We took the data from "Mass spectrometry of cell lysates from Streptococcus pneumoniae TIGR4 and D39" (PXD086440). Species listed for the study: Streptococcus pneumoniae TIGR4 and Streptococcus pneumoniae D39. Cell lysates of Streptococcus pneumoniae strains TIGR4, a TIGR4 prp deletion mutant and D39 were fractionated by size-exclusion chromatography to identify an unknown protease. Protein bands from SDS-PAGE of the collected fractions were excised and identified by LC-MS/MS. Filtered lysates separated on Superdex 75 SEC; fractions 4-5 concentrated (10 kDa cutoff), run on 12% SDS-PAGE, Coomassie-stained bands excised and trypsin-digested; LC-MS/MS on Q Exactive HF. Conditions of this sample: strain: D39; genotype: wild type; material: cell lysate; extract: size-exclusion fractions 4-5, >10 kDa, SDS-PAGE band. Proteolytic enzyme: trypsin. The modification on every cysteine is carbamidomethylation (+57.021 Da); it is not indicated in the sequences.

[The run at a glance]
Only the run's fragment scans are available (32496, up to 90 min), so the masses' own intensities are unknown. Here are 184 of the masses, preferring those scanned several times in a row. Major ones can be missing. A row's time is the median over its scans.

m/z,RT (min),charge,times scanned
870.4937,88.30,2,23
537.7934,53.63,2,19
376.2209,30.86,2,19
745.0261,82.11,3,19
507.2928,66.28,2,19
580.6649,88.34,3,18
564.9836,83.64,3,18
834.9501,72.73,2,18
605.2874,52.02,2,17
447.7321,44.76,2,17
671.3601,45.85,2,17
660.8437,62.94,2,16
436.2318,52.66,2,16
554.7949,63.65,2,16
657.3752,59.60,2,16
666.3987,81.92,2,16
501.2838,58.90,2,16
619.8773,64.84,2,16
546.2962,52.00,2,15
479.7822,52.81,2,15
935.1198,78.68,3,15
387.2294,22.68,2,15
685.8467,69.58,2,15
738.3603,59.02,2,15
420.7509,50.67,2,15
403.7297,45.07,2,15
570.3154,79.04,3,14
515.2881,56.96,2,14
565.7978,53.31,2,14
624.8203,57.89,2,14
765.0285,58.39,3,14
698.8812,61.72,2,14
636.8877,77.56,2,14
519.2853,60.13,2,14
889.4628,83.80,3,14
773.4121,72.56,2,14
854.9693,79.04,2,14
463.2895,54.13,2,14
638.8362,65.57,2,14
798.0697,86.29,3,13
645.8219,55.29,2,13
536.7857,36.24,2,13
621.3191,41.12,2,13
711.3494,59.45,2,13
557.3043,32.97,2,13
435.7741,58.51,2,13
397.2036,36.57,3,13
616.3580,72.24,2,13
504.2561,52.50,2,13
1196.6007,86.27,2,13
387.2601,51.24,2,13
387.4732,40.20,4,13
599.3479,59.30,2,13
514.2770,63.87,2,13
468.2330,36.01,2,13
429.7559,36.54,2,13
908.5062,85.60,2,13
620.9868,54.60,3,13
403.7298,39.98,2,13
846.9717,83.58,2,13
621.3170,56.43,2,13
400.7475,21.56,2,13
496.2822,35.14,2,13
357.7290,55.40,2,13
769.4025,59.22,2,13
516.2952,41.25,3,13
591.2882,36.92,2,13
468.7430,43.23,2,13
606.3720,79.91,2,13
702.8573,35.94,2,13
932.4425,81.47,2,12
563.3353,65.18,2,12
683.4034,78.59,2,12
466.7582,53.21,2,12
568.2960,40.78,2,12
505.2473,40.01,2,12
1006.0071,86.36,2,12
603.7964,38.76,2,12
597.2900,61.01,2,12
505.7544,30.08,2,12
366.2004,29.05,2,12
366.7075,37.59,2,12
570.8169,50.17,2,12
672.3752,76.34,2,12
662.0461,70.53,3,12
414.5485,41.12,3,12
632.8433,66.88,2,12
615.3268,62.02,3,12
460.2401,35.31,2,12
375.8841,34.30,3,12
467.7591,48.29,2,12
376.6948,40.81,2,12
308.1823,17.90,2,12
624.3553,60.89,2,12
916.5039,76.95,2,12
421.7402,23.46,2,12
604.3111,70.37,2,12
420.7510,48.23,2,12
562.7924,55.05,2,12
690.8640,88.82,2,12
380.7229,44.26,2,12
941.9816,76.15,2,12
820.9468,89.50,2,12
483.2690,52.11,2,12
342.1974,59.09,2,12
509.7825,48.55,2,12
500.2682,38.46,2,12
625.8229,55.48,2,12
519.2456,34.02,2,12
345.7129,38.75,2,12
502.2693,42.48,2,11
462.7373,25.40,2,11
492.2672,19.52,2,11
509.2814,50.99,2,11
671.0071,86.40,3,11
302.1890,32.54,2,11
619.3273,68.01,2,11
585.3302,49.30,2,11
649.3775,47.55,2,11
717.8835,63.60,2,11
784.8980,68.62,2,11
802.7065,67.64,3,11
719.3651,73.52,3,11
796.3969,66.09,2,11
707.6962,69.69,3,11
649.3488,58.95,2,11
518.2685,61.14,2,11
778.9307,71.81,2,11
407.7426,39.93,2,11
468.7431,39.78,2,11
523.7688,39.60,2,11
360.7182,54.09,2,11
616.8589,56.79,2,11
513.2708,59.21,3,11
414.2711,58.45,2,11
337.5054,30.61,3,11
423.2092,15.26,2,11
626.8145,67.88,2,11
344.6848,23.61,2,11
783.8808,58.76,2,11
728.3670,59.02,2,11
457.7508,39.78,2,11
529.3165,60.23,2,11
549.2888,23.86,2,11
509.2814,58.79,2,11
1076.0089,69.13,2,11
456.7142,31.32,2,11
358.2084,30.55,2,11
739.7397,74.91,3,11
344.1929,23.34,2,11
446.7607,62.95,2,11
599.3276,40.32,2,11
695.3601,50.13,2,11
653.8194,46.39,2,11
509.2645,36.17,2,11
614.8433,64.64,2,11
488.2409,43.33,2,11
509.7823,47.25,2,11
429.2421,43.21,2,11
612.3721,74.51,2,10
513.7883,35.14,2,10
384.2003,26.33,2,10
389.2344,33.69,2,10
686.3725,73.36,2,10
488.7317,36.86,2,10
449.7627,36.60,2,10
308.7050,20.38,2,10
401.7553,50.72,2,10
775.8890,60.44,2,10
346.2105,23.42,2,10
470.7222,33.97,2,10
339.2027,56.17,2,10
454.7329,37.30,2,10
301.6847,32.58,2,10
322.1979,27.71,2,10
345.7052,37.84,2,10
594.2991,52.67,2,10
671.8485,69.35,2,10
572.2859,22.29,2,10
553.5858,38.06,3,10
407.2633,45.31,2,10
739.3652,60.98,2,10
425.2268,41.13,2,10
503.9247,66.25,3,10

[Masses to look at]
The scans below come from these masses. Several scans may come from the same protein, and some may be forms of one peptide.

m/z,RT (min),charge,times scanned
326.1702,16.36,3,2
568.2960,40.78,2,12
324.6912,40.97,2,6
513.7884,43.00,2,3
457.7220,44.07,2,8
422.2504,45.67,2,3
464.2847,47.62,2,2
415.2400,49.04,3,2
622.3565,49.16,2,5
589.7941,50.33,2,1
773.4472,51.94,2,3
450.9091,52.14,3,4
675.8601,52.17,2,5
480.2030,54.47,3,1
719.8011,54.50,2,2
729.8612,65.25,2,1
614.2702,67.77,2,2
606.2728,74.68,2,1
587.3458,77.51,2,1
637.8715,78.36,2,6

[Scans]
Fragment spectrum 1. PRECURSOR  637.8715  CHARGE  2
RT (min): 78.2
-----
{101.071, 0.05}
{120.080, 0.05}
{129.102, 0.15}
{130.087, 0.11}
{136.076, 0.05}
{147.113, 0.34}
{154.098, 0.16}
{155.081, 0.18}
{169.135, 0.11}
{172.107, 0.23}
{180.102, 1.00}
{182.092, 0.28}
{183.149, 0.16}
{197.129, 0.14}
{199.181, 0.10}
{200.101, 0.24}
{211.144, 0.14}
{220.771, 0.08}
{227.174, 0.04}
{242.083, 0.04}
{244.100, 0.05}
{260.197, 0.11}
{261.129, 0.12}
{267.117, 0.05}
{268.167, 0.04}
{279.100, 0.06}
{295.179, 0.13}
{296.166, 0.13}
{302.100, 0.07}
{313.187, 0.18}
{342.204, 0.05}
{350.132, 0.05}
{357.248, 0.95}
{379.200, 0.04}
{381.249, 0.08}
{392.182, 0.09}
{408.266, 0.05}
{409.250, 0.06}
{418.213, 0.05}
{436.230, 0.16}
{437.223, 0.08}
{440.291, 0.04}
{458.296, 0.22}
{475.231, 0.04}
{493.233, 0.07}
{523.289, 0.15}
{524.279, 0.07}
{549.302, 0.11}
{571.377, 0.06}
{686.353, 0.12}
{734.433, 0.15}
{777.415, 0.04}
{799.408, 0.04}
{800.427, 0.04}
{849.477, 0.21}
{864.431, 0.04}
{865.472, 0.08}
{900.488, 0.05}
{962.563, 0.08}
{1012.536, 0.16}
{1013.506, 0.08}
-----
Sequence: QALIDYLTPLK, probability 0.99
Protein: Histidine--tRNA ligase (hisS, Q04I50)
Peaks accounted for:
m/z 147.113: y1
m/z 260.197: y2
m/z 357.248: y3
m/z 458.296: y4
m/z 571.377: y5
m/z 734.433: y6
m/z 849.477: y7
m/z 962.563: y8
m/z 200.101: b2
m/z 313.187: b3
m/z 129.102: y1-H2O
m/z 130.087: y1-NH3
m/z 440.291: y4-H2O
m/z 182.092: b2-H2O
m/z 295.179: b3-H2O
m/z 296.166: b3-NH3
m/z 408.266: b4-H2O
m/z 409.250: b4-NH3
m/z 523.289: b5-H2O
m/z 524.279: b5-NH3
m/z 686.353: b6-H2O
m/z 800.427: b7-NH3
m/z 900.488: b8-H2O
m/z 101.071: a1
m/z 172.107: a2
m/z 183.149: int(PL-CO)
m/z 199.181: int(LI-CO)
m/z 211.144: int(PL)
m/z 227.174: int(LI)
m/z 279.100: int(DY)
m/z 342.204: int(LID)
m/z 392.182: int(IDY)
m/z 136.076: immonium Y

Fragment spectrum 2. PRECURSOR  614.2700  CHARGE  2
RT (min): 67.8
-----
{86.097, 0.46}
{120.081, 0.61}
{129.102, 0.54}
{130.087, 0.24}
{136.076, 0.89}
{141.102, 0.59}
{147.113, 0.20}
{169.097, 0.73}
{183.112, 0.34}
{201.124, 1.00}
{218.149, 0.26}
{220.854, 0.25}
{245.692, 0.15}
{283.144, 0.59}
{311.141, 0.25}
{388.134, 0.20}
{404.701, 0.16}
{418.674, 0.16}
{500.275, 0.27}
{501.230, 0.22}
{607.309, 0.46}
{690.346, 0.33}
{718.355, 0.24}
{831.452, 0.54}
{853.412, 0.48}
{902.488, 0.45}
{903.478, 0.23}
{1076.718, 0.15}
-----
Sequence: FYYM[Oxidation]GPMFR, probability 0.90
Protein: Histidine--tRNA ligase (hisS, Q04I50)
Peaks accounted for:
m/z 607.309: y5
m/z 311.141: b2
m/z 283.144: a2
m/z 120.081: immonium F
m/z 136.076: immonium Y

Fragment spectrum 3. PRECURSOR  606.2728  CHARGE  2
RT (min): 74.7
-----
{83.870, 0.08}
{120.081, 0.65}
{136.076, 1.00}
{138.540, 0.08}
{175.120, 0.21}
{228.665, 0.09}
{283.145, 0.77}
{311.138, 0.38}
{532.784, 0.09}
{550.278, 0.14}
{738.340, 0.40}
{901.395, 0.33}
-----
Sequence: FYYMGPMFR, probability 0.99
Protein: Histidine--tRNA ligase (hisS, Q04I50)
Peaks accounted for:
m/z 175.120: y1
m/z 550.278: y4
m/z 738.340: y6
m/z 901.395: y7
m/z 311.138: b2
m/z 283.145: a2
m/z 120.081: immonium F
m/z 136.076: immonium Y

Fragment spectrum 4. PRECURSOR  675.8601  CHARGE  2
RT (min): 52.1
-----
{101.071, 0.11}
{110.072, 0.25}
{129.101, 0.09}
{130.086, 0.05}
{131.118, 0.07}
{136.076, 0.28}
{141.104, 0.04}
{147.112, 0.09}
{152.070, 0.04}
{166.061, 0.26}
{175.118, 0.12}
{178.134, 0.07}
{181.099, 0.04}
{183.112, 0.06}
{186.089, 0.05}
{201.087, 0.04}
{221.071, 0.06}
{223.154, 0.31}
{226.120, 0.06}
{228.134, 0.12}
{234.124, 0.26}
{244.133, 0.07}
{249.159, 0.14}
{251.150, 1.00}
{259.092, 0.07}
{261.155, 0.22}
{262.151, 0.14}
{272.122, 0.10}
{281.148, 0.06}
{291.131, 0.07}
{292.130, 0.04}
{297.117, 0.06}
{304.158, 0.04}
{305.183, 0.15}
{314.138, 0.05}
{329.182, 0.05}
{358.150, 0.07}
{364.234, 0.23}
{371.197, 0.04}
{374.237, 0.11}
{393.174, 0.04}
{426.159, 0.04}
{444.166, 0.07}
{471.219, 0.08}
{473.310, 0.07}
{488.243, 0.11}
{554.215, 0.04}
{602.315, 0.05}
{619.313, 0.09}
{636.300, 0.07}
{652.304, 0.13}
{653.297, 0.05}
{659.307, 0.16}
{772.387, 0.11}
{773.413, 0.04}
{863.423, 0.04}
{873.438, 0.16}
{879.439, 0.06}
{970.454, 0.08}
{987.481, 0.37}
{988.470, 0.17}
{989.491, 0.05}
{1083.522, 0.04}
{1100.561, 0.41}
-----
Sequence: LHLNTLGNPESR, probability 0.99
Protein: Histidine--tRNA ligase (hisS, Q04I50)
Peaks accounted for:
m/z 175.118: y1
m/z 262.151: y2
m/z 488.243: y4
m/z 659.307: y6
m/z 772.387: y7
m/z 873.438: y8
m/z 987.481: y9
m/z 1100.561: y10
m/z 619.313: y11(2+)
m/z 251.150: b2
m/z 364.234: b3
m/z 471.219: y4-NH3
m/z 970.454: y9-NH3
m/z 1083.522: y10-NH3
m/z 223.154: a2
m/z 228.134: int(LN)
m/z 329.182: int(LNT)
m/z 110.072: immonium H

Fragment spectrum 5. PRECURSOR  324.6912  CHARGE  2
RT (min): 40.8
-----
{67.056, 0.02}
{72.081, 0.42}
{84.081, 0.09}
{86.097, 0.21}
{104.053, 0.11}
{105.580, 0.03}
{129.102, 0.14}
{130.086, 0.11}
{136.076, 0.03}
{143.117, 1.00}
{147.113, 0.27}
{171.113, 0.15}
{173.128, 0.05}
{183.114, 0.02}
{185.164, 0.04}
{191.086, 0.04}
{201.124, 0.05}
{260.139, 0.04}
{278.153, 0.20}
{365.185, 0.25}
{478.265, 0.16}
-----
Sequence: none found

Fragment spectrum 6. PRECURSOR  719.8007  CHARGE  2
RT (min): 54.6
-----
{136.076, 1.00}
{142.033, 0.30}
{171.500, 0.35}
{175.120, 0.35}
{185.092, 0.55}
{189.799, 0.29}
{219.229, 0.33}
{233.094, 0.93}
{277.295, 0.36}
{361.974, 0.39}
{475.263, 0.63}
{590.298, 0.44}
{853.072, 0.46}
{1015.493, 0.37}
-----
Sequence: EMYDFYDKGDR, probability 0.90
Protein: Histidine--tRNA ligase (hisS, Q04I50)
Peaks accounted for:
m/z 175.120: y1
m/z 475.263: y4
m/z 590.298: y5
m/z 233.094: a2
m/z 136.076: immonium Y

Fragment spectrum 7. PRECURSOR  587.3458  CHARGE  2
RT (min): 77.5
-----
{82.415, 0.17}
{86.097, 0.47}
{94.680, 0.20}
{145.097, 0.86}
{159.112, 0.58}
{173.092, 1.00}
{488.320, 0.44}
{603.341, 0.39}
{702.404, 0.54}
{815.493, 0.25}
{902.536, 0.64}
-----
Sequence: TAVSLVDILSR, probability 0.99
Protein: Type I restriction-modification system, R subunit, putative (SPD_0784, A0A0H2ZP49)
Peaks accounted for:
m/z 488.320: y4
m/z 603.341: y5
m/z 702.404: y6
m/z 815.493: y7
m/z 902.536: y8
m/z 173.092: b2
m/z 145.097: a2
m/z 86.097: immonium L/I

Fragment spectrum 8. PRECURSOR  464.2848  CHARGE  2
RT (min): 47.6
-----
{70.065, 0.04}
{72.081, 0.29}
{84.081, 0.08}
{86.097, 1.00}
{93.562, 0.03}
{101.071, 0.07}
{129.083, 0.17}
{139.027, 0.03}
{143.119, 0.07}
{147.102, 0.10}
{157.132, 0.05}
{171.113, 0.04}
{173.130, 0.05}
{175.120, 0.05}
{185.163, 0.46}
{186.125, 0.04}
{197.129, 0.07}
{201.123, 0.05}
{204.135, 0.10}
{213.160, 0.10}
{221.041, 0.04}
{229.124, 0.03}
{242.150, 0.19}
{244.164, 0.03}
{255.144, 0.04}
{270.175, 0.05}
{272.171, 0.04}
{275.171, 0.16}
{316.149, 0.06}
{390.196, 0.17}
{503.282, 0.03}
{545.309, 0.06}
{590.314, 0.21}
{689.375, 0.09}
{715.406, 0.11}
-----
Sequence: IVGLTATPR, probability 0.95
Protein: Type I restriction-modification system, R subunit, putative (SPD_0784, A0A0H2ZP49)
Peaks accounted for:
m/z 175.120: y1
m/z 272.171: y2
m/z 545.309: y5
m/z 715.406: y7
m/z 213.160: b2
m/z 255.144: y2-NH3
m/z 185.163: a2
m/z 143.119: int(GL-CO)
m/z 171.113: int(GL)
m/z 70.065: immonium P
m/z 72.081: immonium V
m/z 86.097: immonium L/I

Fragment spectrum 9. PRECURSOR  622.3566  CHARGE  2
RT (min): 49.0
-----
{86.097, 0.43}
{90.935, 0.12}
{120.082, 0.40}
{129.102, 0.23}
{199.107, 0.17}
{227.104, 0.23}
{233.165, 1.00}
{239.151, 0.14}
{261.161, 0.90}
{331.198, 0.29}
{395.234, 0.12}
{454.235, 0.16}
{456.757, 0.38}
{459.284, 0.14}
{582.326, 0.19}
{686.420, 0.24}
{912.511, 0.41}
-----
Sequence: LFAPEVQKPSK, probability 0.99
Protein: Histidine--tRNA ligase (hisS, Q04I50)
Peaks accounted for:
m/z 331.198: y3
m/z 459.284: y4
m/z 686.420: y6
m/z 912.511: y8
m/z 456.757: y8(2+)
m/z 261.161: b2
m/z 129.102: y1-H2O
m/z 233.165: a2
m/z 199.107: int(PE-CO)
m/z 227.104: int(PE)
m/z 582.326: int(PEVQK)
m/z 86.097: immonium L/I
m/z 120.082: immonium F

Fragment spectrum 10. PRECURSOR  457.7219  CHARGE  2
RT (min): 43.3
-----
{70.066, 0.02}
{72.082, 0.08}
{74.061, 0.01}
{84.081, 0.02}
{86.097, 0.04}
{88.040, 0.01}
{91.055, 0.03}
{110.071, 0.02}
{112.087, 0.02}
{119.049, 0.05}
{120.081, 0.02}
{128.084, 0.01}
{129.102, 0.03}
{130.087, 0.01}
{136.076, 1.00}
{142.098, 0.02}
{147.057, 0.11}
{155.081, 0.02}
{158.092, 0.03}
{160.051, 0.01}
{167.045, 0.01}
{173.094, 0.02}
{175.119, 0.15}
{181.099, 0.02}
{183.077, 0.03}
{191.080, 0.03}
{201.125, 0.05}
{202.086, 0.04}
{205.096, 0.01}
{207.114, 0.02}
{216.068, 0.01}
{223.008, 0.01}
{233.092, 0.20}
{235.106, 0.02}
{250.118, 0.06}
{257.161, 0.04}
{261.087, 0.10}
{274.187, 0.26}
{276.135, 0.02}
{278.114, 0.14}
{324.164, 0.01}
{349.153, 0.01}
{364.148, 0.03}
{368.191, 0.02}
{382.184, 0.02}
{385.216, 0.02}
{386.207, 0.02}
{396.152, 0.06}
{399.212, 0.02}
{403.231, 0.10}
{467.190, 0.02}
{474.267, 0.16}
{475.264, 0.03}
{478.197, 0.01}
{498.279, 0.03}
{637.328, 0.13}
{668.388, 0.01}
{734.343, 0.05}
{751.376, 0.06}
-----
Sequence: YNYAEVR, probability 0.99
Protein: Histidine--tRNA ligase (hisS, Q04I50)
Peaks accounted for:
m/z 175.119: y1
m/z 274.187: y2
m/z 403.231: y3
m/z 474.267: y4
m/z 637.328: y5
m/z 751.376: y6
m/z 278.114: b2
m/z 158.092: y1-NH3
m/z 257.161: y2-NH3
m/z 385.216: y3-H2O
m/z 386.207: y3-NH3
m/z 734.343: y6-NH3
m/z 261.087: b2-NH3
m/z 250.118: a2
m/z 207.114: int(YA-CO)
m/z 235.106: int(YA)
m/z 349.153: int(NYA)
m/z 364.148: int(YAE)
m/z 478.197: int(NYAE)
m/z 72.082: immonium V
m/z 112.087: immonium R-NH3
m/z 136.076: immonium Y

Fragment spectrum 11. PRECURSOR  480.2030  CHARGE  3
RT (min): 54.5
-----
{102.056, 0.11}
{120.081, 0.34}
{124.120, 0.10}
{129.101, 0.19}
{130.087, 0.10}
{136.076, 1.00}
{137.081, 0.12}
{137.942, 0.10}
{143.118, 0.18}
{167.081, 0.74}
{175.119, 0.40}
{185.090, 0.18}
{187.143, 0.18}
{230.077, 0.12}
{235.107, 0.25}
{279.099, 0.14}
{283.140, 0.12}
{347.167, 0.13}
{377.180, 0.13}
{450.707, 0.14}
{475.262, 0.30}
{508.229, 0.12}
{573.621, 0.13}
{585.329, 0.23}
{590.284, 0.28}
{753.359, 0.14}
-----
Same neutral mass as scan 6, at another charge and at about the same time. Shared peaks include that scan's y1, y4 and y5.
Sequence: EMYDFYDKGDR, probability 0.99
Protein: Histidine--tRNA ligase (hisS, Q04I50)
Peaks accounted for:
m/z 175.119: y1
m/z 347.167: y3
m/z 475.262: y4
m/z 590.284: y5
m/z 753.359: y6
m/z 377.180: y6(2+)
m/z 508.229: y8(2+)
m/z 102.056: a1
m/z 279.099: int(YD)
m/z 120.081: immonium F
m/z 136.076: immonium Y

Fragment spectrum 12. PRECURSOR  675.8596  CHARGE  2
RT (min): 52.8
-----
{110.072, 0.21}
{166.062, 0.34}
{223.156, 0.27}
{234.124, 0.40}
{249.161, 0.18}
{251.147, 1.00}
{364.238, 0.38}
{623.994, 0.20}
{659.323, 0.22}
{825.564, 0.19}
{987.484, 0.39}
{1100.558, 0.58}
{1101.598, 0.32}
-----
Same precursor as scan 4. Shared peaks include scan 4's b2, b3, y6, y9 and y10.
Sequence: LHLNTLGNPESR, probability 0.90
Protein: Histidine--tRNA ligase (hisS, Q04I50)
Peaks accounted for:
m/z 659.323: y6
m/z 987.484: y9
m/z 1100.558: y10
m/z 251.147: b2
m/z 364.238: b3
m/z 223.156: a2
m/z 110.072: immonium H

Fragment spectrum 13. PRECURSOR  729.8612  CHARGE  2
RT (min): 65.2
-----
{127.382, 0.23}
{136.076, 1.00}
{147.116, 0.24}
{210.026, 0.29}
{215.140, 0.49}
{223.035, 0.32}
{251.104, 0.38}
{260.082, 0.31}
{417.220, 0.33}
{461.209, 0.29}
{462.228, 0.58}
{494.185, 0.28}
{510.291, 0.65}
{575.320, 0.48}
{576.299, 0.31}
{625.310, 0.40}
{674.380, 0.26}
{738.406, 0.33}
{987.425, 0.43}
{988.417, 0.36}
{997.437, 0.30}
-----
Sequence: GSDYAQVIDYSIK, probability 0.90
Protein: Type I restriction-modification system, R subunit, putative (SPD_0784, A0A0H2ZP49)
Peaks accounted for:
m/z 510.291: y4
m/z 625.310: y5
m/z 738.406: y6
m/z 494.185: b5
m/z 136.076: immonium Y

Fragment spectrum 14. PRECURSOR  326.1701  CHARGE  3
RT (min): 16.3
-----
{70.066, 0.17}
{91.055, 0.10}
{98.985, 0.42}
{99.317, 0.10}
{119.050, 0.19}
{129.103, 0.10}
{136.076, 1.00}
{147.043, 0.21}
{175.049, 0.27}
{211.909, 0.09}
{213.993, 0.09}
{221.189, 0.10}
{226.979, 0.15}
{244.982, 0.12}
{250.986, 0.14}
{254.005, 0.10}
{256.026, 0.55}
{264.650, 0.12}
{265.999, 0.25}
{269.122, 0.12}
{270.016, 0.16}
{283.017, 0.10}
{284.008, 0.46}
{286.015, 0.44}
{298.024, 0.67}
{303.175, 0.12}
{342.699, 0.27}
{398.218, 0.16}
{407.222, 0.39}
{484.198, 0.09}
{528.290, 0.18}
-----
Sequence: YERPQAGR, probability 0.99
Protein: Histidine--tRNA ligase (hisS, Q04I50)
Peaks accounted for:
m/z 303.175: y3
m/z 528.290: y5
m/z 264.650: y5(2+)
m/z 342.699: y6(2+)
m/z 407.222: y7(2+)
m/z 398.218: y7-H2O(2+)
m/z 70.066: immonium P
m/z 136.076: immonium Y

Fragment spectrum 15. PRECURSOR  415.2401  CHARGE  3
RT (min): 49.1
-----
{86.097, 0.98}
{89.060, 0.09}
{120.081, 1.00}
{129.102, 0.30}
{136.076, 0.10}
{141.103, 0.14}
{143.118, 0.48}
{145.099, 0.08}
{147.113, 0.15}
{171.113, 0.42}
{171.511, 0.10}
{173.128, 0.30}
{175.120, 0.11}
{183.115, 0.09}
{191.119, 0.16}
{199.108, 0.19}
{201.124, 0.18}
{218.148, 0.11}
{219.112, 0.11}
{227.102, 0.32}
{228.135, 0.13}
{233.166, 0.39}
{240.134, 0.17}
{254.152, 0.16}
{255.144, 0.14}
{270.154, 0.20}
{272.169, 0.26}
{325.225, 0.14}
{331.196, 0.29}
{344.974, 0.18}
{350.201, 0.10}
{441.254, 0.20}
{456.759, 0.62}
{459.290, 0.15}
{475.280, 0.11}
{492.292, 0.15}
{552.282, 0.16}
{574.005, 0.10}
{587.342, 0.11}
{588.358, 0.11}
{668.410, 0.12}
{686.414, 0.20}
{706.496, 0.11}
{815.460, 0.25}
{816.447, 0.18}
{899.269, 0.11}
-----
The same neutral mass as scan 9, at another charge and at about the same time. Recurring here: scan 9's y3, y4, y6 and y8(2+).
Sequence: LFAPEVQKPSK, probability 0.99
Protein: Histidine--tRNA ligase (hisS, Q04I50)
Peaks accounted for:
m/z 147.113: y1
m/z 331.196: y3
m/z 459.290: y4
m/z 587.342: y5
m/z 686.414: y6
m/z 815.460: y7
m/z 456.759: y8(2+)
m/z 129.102: y1-H2O
m/z 668.410: y6-H2O
m/z 233.166: a2
m/z 191.119: int(FA-CO)
m/z 199.108: int(PE-CO)
m/z 219.112: int(FA)
m/z 227.102: int(PE)
m/z 228.135: int(VQ)
m/z 86.097: immonium L/I
m/z 120.081: immonium F

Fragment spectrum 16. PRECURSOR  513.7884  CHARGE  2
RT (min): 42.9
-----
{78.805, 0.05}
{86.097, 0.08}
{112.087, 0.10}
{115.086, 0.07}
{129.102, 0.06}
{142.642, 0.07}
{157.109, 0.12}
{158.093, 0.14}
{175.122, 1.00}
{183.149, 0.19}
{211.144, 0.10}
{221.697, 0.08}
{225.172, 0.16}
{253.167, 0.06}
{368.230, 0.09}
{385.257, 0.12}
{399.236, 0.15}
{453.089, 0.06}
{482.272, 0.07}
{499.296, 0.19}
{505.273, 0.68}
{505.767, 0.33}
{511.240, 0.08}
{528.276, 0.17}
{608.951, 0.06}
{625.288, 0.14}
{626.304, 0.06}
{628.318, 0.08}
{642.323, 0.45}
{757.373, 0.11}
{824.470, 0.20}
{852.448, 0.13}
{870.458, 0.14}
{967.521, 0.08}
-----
Sequence: RLEENPLR, probability 0.99
Protein: Histidine--tRNA ligase (hisS, Q04I50)
Peaks accounted for:
m/z 175.122: y1
m/z 385.257: y3
m/z 499.296: y4
m/z 757.373: y6
m/z 870.458: y7
m/z 399.236: b3
m/z 528.276: b4
m/z 642.323: b5
m/z 852.448: b7
m/z 157.109: y1-H2O
m/z 158.093: y1-NH3
m/z 368.230: y3-NH3
m/z 482.272: y4-NH3
m/z 253.167: b2-NH3
m/z 625.288: b5-NH3
m/z 505.273: precursor-NH3(2+)
m/z 183.149: int(PL-CO)
m/z 211.144: int(PL)
m/z 86.097: immonium L/I
m/z 112.087: immonium R-NH3

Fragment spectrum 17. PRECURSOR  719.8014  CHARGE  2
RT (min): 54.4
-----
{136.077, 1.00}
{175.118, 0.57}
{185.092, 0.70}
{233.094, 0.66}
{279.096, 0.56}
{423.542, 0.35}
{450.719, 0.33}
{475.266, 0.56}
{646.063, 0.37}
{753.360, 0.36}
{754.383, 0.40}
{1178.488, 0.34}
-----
The same neutral mass as scan 11, at another charge and at about the same time. Recurring here: scan 11's y1, y4 and y6.
Sequence: EMYDFYDKGDR, probability 0.99
Protein: Histidine--tRNA ligase (hisS, Q04I50)
Peaks accounted for:
m/z 175.118: y1
m/z 475.266: y4
m/z 753.360: y6
m/z 450.719: y7(2+)
m/z 233.094: a2
m/z 136.077: immonium Y

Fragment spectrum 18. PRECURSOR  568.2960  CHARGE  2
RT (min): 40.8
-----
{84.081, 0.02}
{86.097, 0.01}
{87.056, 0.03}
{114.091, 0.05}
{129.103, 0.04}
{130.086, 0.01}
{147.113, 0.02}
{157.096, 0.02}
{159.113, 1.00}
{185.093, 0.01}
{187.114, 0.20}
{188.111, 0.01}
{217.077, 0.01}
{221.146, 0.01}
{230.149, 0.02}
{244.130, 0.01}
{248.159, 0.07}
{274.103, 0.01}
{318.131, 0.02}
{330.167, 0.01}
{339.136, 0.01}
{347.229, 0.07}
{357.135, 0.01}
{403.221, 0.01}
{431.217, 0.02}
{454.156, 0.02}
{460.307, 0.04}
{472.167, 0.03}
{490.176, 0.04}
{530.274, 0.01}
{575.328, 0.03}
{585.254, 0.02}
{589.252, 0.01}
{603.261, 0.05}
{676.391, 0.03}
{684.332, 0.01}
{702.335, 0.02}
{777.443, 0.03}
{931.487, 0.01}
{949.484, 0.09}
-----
Sequence: SVGDTTDIVTK, probability 0.99
Protein: Histidine--tRNA ligase (hisS, Q04I50)
Peaks accounted for:
m/z 147.113: y1
m/z 248.159: y2
m/z 347.229: y3
m/z 460.307: y4
m/z 575.328: y5
m/z 676.391: y6
m/z 777.443: y7
m/z 949.484: y9
m/z 244.130: b3
m/z 129.103: y1-H2O
m/z 130.086: y1-NH3
m/z 230.149: y2-H2O
m/z 931.487: y9-H2O
m/z 159.113: a2
m/z 157.096: int(VG)
m/z 274.103: int(GDT)
m/z 318.131: int(DTT)
m/z 330.167: int(TDI)
m/z 431.217: int(TTDI)
m/z 84.081: immonium K-NH3
m/z 86.097: immonium L/I

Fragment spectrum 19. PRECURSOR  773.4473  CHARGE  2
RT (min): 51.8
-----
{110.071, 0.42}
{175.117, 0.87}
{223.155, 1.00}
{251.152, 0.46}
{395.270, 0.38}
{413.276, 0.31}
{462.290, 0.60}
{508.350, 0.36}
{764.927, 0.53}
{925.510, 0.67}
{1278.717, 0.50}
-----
Sequence: HITLRPEGTAPVVR, probability 0.60
Protein: Histidine--tRNA ligase (hisS, Q04I50), if the peptide is right
Peaks accounted for:
m/z 175.117: y1
m/z 925.510: y9
m/z 251.152: b2
m/z 1278.717: y12-NH3
m/z 223.155: a2
m/z 764.927: precursor-NH3(2+)
m/z 110.071: immonium H

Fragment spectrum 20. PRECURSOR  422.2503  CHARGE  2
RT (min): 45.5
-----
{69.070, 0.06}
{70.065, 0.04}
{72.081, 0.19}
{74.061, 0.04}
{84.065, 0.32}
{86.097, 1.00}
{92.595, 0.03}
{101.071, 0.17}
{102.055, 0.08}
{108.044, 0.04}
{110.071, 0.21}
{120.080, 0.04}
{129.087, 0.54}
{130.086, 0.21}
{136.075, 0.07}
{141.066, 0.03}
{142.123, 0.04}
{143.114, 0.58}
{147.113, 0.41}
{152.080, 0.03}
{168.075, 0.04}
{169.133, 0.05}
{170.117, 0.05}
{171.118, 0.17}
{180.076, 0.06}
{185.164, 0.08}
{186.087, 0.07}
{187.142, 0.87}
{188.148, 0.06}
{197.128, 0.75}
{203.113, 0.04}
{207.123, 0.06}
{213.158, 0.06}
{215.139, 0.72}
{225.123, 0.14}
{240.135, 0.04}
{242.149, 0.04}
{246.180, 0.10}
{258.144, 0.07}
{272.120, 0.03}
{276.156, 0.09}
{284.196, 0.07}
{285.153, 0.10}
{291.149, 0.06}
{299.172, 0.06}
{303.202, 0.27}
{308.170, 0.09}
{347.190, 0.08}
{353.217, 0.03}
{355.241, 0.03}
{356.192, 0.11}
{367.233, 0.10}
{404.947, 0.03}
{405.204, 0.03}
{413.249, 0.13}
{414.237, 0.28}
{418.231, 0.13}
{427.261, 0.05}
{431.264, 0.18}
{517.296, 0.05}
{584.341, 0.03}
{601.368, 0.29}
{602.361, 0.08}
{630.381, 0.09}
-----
Sequence: EIGIQGVK, probability 0.85
Protein: Histidine--tRNA ligase (hisS, Q04I50)
Peaks accounted for:
m/z 147.113: y1
m/z 246.180: y2
m/z 303.202: y3
m/z 431.264: y4
m/z 601.368: y6
m/z 130.086: y1-NH3
m/z 414.237: y4-NH3
m/z 584.341: y6-NH3
m/z 225.123: b2-H2O
m/z 102.055: a1
m/z 215.139: a2
m/z 413.249: precursor-H2O(2+)
m/z 284.196: int(IGI)
m/z 285.153: int(QGV)
m/z 299.172: int(GIQ)
m/z 356.192: int(GIQG)
m/z 72.081: immonium V
m/z 86.097: immonium L/I
m/z 101.071: immonium Q
Likely interfering peptide: TLLVAAEK (2+, m/z 422.76): y2 276.156, y3 347.190, y4 418.231, y5 517.296, y6 630.381

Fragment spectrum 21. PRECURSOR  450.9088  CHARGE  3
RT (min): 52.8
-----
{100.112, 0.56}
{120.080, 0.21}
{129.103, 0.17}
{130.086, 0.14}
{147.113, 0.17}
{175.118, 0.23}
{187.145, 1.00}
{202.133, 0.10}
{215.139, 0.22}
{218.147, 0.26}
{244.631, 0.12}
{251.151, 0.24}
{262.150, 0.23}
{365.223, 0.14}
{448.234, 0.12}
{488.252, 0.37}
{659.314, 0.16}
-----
Same neutral mass as scan 4, in a different charge state. The peaks in common include that scan's b2, y1, y2, y4 and y6.
Sequence: LHLNTLGNPESR, probability 0.90
Protein: Histidine--tRNA ligase (hisS, Q04I50)
Peaks accounted for:
m/z 175.118: y1
m/z 262.150: y2
m/z 488.252: y4
m/z 244.631: y4(2+)
m/z 659.314: y6
m/z 251.151: b2

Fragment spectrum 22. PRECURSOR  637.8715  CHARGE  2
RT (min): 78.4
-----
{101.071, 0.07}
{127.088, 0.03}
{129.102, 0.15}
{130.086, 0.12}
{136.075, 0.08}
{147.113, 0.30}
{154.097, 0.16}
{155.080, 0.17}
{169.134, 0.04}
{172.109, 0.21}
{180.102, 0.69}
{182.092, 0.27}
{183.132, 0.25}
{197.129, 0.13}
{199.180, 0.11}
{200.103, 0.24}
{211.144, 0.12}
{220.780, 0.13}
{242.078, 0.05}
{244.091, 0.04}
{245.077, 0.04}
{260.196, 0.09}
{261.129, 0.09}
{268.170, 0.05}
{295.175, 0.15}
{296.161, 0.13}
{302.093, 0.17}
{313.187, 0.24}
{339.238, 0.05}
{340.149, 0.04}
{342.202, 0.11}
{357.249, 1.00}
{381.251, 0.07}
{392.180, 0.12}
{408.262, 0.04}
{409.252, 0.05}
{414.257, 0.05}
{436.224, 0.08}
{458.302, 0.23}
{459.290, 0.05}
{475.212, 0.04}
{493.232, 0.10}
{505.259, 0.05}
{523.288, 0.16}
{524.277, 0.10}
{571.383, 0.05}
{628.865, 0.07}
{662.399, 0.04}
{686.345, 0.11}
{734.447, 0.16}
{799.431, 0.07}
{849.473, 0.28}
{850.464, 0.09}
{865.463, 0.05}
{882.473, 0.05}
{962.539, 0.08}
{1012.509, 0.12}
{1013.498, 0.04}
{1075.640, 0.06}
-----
Same precursor as scan 1 and at about the same time. Shared peaks include scan 1's b3, y1, y2, y3, y4, y5, y6 and y7.
Sequence: QALIDYLTPLK, probability 0.99
Protein: Histidine--tRNA ligase (hisS, Q04I50)
Peaks accounted for:
m/z 147.113: y1
m/z 260.196: y2
m/z 357.249: y3
m/z 458.302: y4
m/z 571.383: y5
m/z 734.447: y6
m/z 849.473: y7
m/z 1075.640: y9
m/z 200.103: b2
m/z 313.187: b3
m/z 129.102: y1-H2O
m/z 130.086: y1-NH3
m/z 339.238: y3-H2O
m/z 182.092: b2-H2O
m/z 295.175: b3-H2O
m/z 296.161: b3-NH3
m/z 408.262: b4-H2O
m/z 523.288: b5-H2O
m/z 524.277: b5-NH3
m/z 686.345: b6-H2O
m/z 799.431: b7-H2O
m/z 101.071: a1
m/z 172.109: a2
m/z 628.865: precursor-H2O(2+)
m/z 211.144: int(PL)
m/z 342.202: int(LID)
m/z 392.180: int(IDY)
m/z 493.232: int(DYLT)
m/z 136.075: immonium Y

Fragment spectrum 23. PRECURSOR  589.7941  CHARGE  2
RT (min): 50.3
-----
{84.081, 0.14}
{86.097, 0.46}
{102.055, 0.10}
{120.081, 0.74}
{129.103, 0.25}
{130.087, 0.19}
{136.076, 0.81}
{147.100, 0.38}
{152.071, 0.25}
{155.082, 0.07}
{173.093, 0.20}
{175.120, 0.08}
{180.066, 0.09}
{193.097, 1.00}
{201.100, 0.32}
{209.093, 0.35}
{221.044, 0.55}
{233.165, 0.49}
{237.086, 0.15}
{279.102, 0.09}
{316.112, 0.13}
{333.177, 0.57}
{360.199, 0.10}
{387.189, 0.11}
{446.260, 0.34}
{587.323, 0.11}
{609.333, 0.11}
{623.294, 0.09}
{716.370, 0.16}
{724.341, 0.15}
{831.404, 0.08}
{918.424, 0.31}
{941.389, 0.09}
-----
Sequence: FLSDENLNAR, probability 0.99
Protein: Type I restriction-modification system, R subunit, putative (SPD_0784, A0A0H2ZP49)
Peaks accounted for:
m/z 175.120: y1
m/z 360.199: y3
m/z 587.323: y5
m/z 716.370: y6
m/z 831.404: y7
m/z 918.424: y8
m/z 233.165: a2
m/z 86.097: immonium L/I
m/z 102.055: immonium E
m/z 120.081: immonium F

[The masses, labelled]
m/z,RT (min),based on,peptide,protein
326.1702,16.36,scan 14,YERPQAGR,hisS
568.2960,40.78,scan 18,SVGDTTDIVTK,hisS
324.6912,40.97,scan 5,unassigned,-
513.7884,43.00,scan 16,RLEENPLR,hisS
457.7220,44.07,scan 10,YNYAEVR,hisS
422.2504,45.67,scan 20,EIGIQGVK,hisS
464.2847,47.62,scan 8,IVGLTATPR,"Type I restriction-modification system, R subunit, putative (A0A0H2ZP49)"
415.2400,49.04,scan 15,LFAPEVQKPSK,hisS
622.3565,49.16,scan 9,LFAPEVQKPSK,hisS
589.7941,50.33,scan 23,FLSDENLNAR,"Type I restriction-modification system, R subunit, putative (A0A0H2ZP49)"
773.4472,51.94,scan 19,HITLRPEGTAPVVR (uncertain),"hisS, if the peptide is right"
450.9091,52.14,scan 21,LHLNTLGNPESR,hisS
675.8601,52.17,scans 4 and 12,LHLNTLGNPESR,hisS
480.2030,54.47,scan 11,EMYDFYDKGDR,hisS
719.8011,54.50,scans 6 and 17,EMYDFYDKGDR,hisS
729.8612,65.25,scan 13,GSDYAQVIDYSIK,"Type I restriction-modification system, R subunit, putative (A0A0H2ZP49)"
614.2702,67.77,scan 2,FYYM[Oxidation]GPMFR,hisS
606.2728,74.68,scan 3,FYYMGPMFR,hisS
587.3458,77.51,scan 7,TAVSLVDILSR,"Type I restriction-modification system, R subunit, putative (A0A0H2ZP49)"
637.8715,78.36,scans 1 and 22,QALIDYLTPLK,hisS

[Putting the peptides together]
- Scans 1, 2, 3, 4, 6, 9, 10, 11, 12, 14, 15, 16, 17, 18, 20, 21 and 22: 10 peptides of Histidine--tRNA ligase (hisS, Q04I50). These scans cover residues 34-40, 53-74, 95-122, 155-174, 179-189 and 199-206 of its 429 residues. Scan 19 may belong here too.
- Scans 7, 8, 13 and 23: 4 peptides of Type I restriction-modification system, R subunit, putative (SPD_0784, A0A0H2ZP49). These scans cover residues 381-391, 494-502, 641-653 and 1044-1053 of its 1116 residues.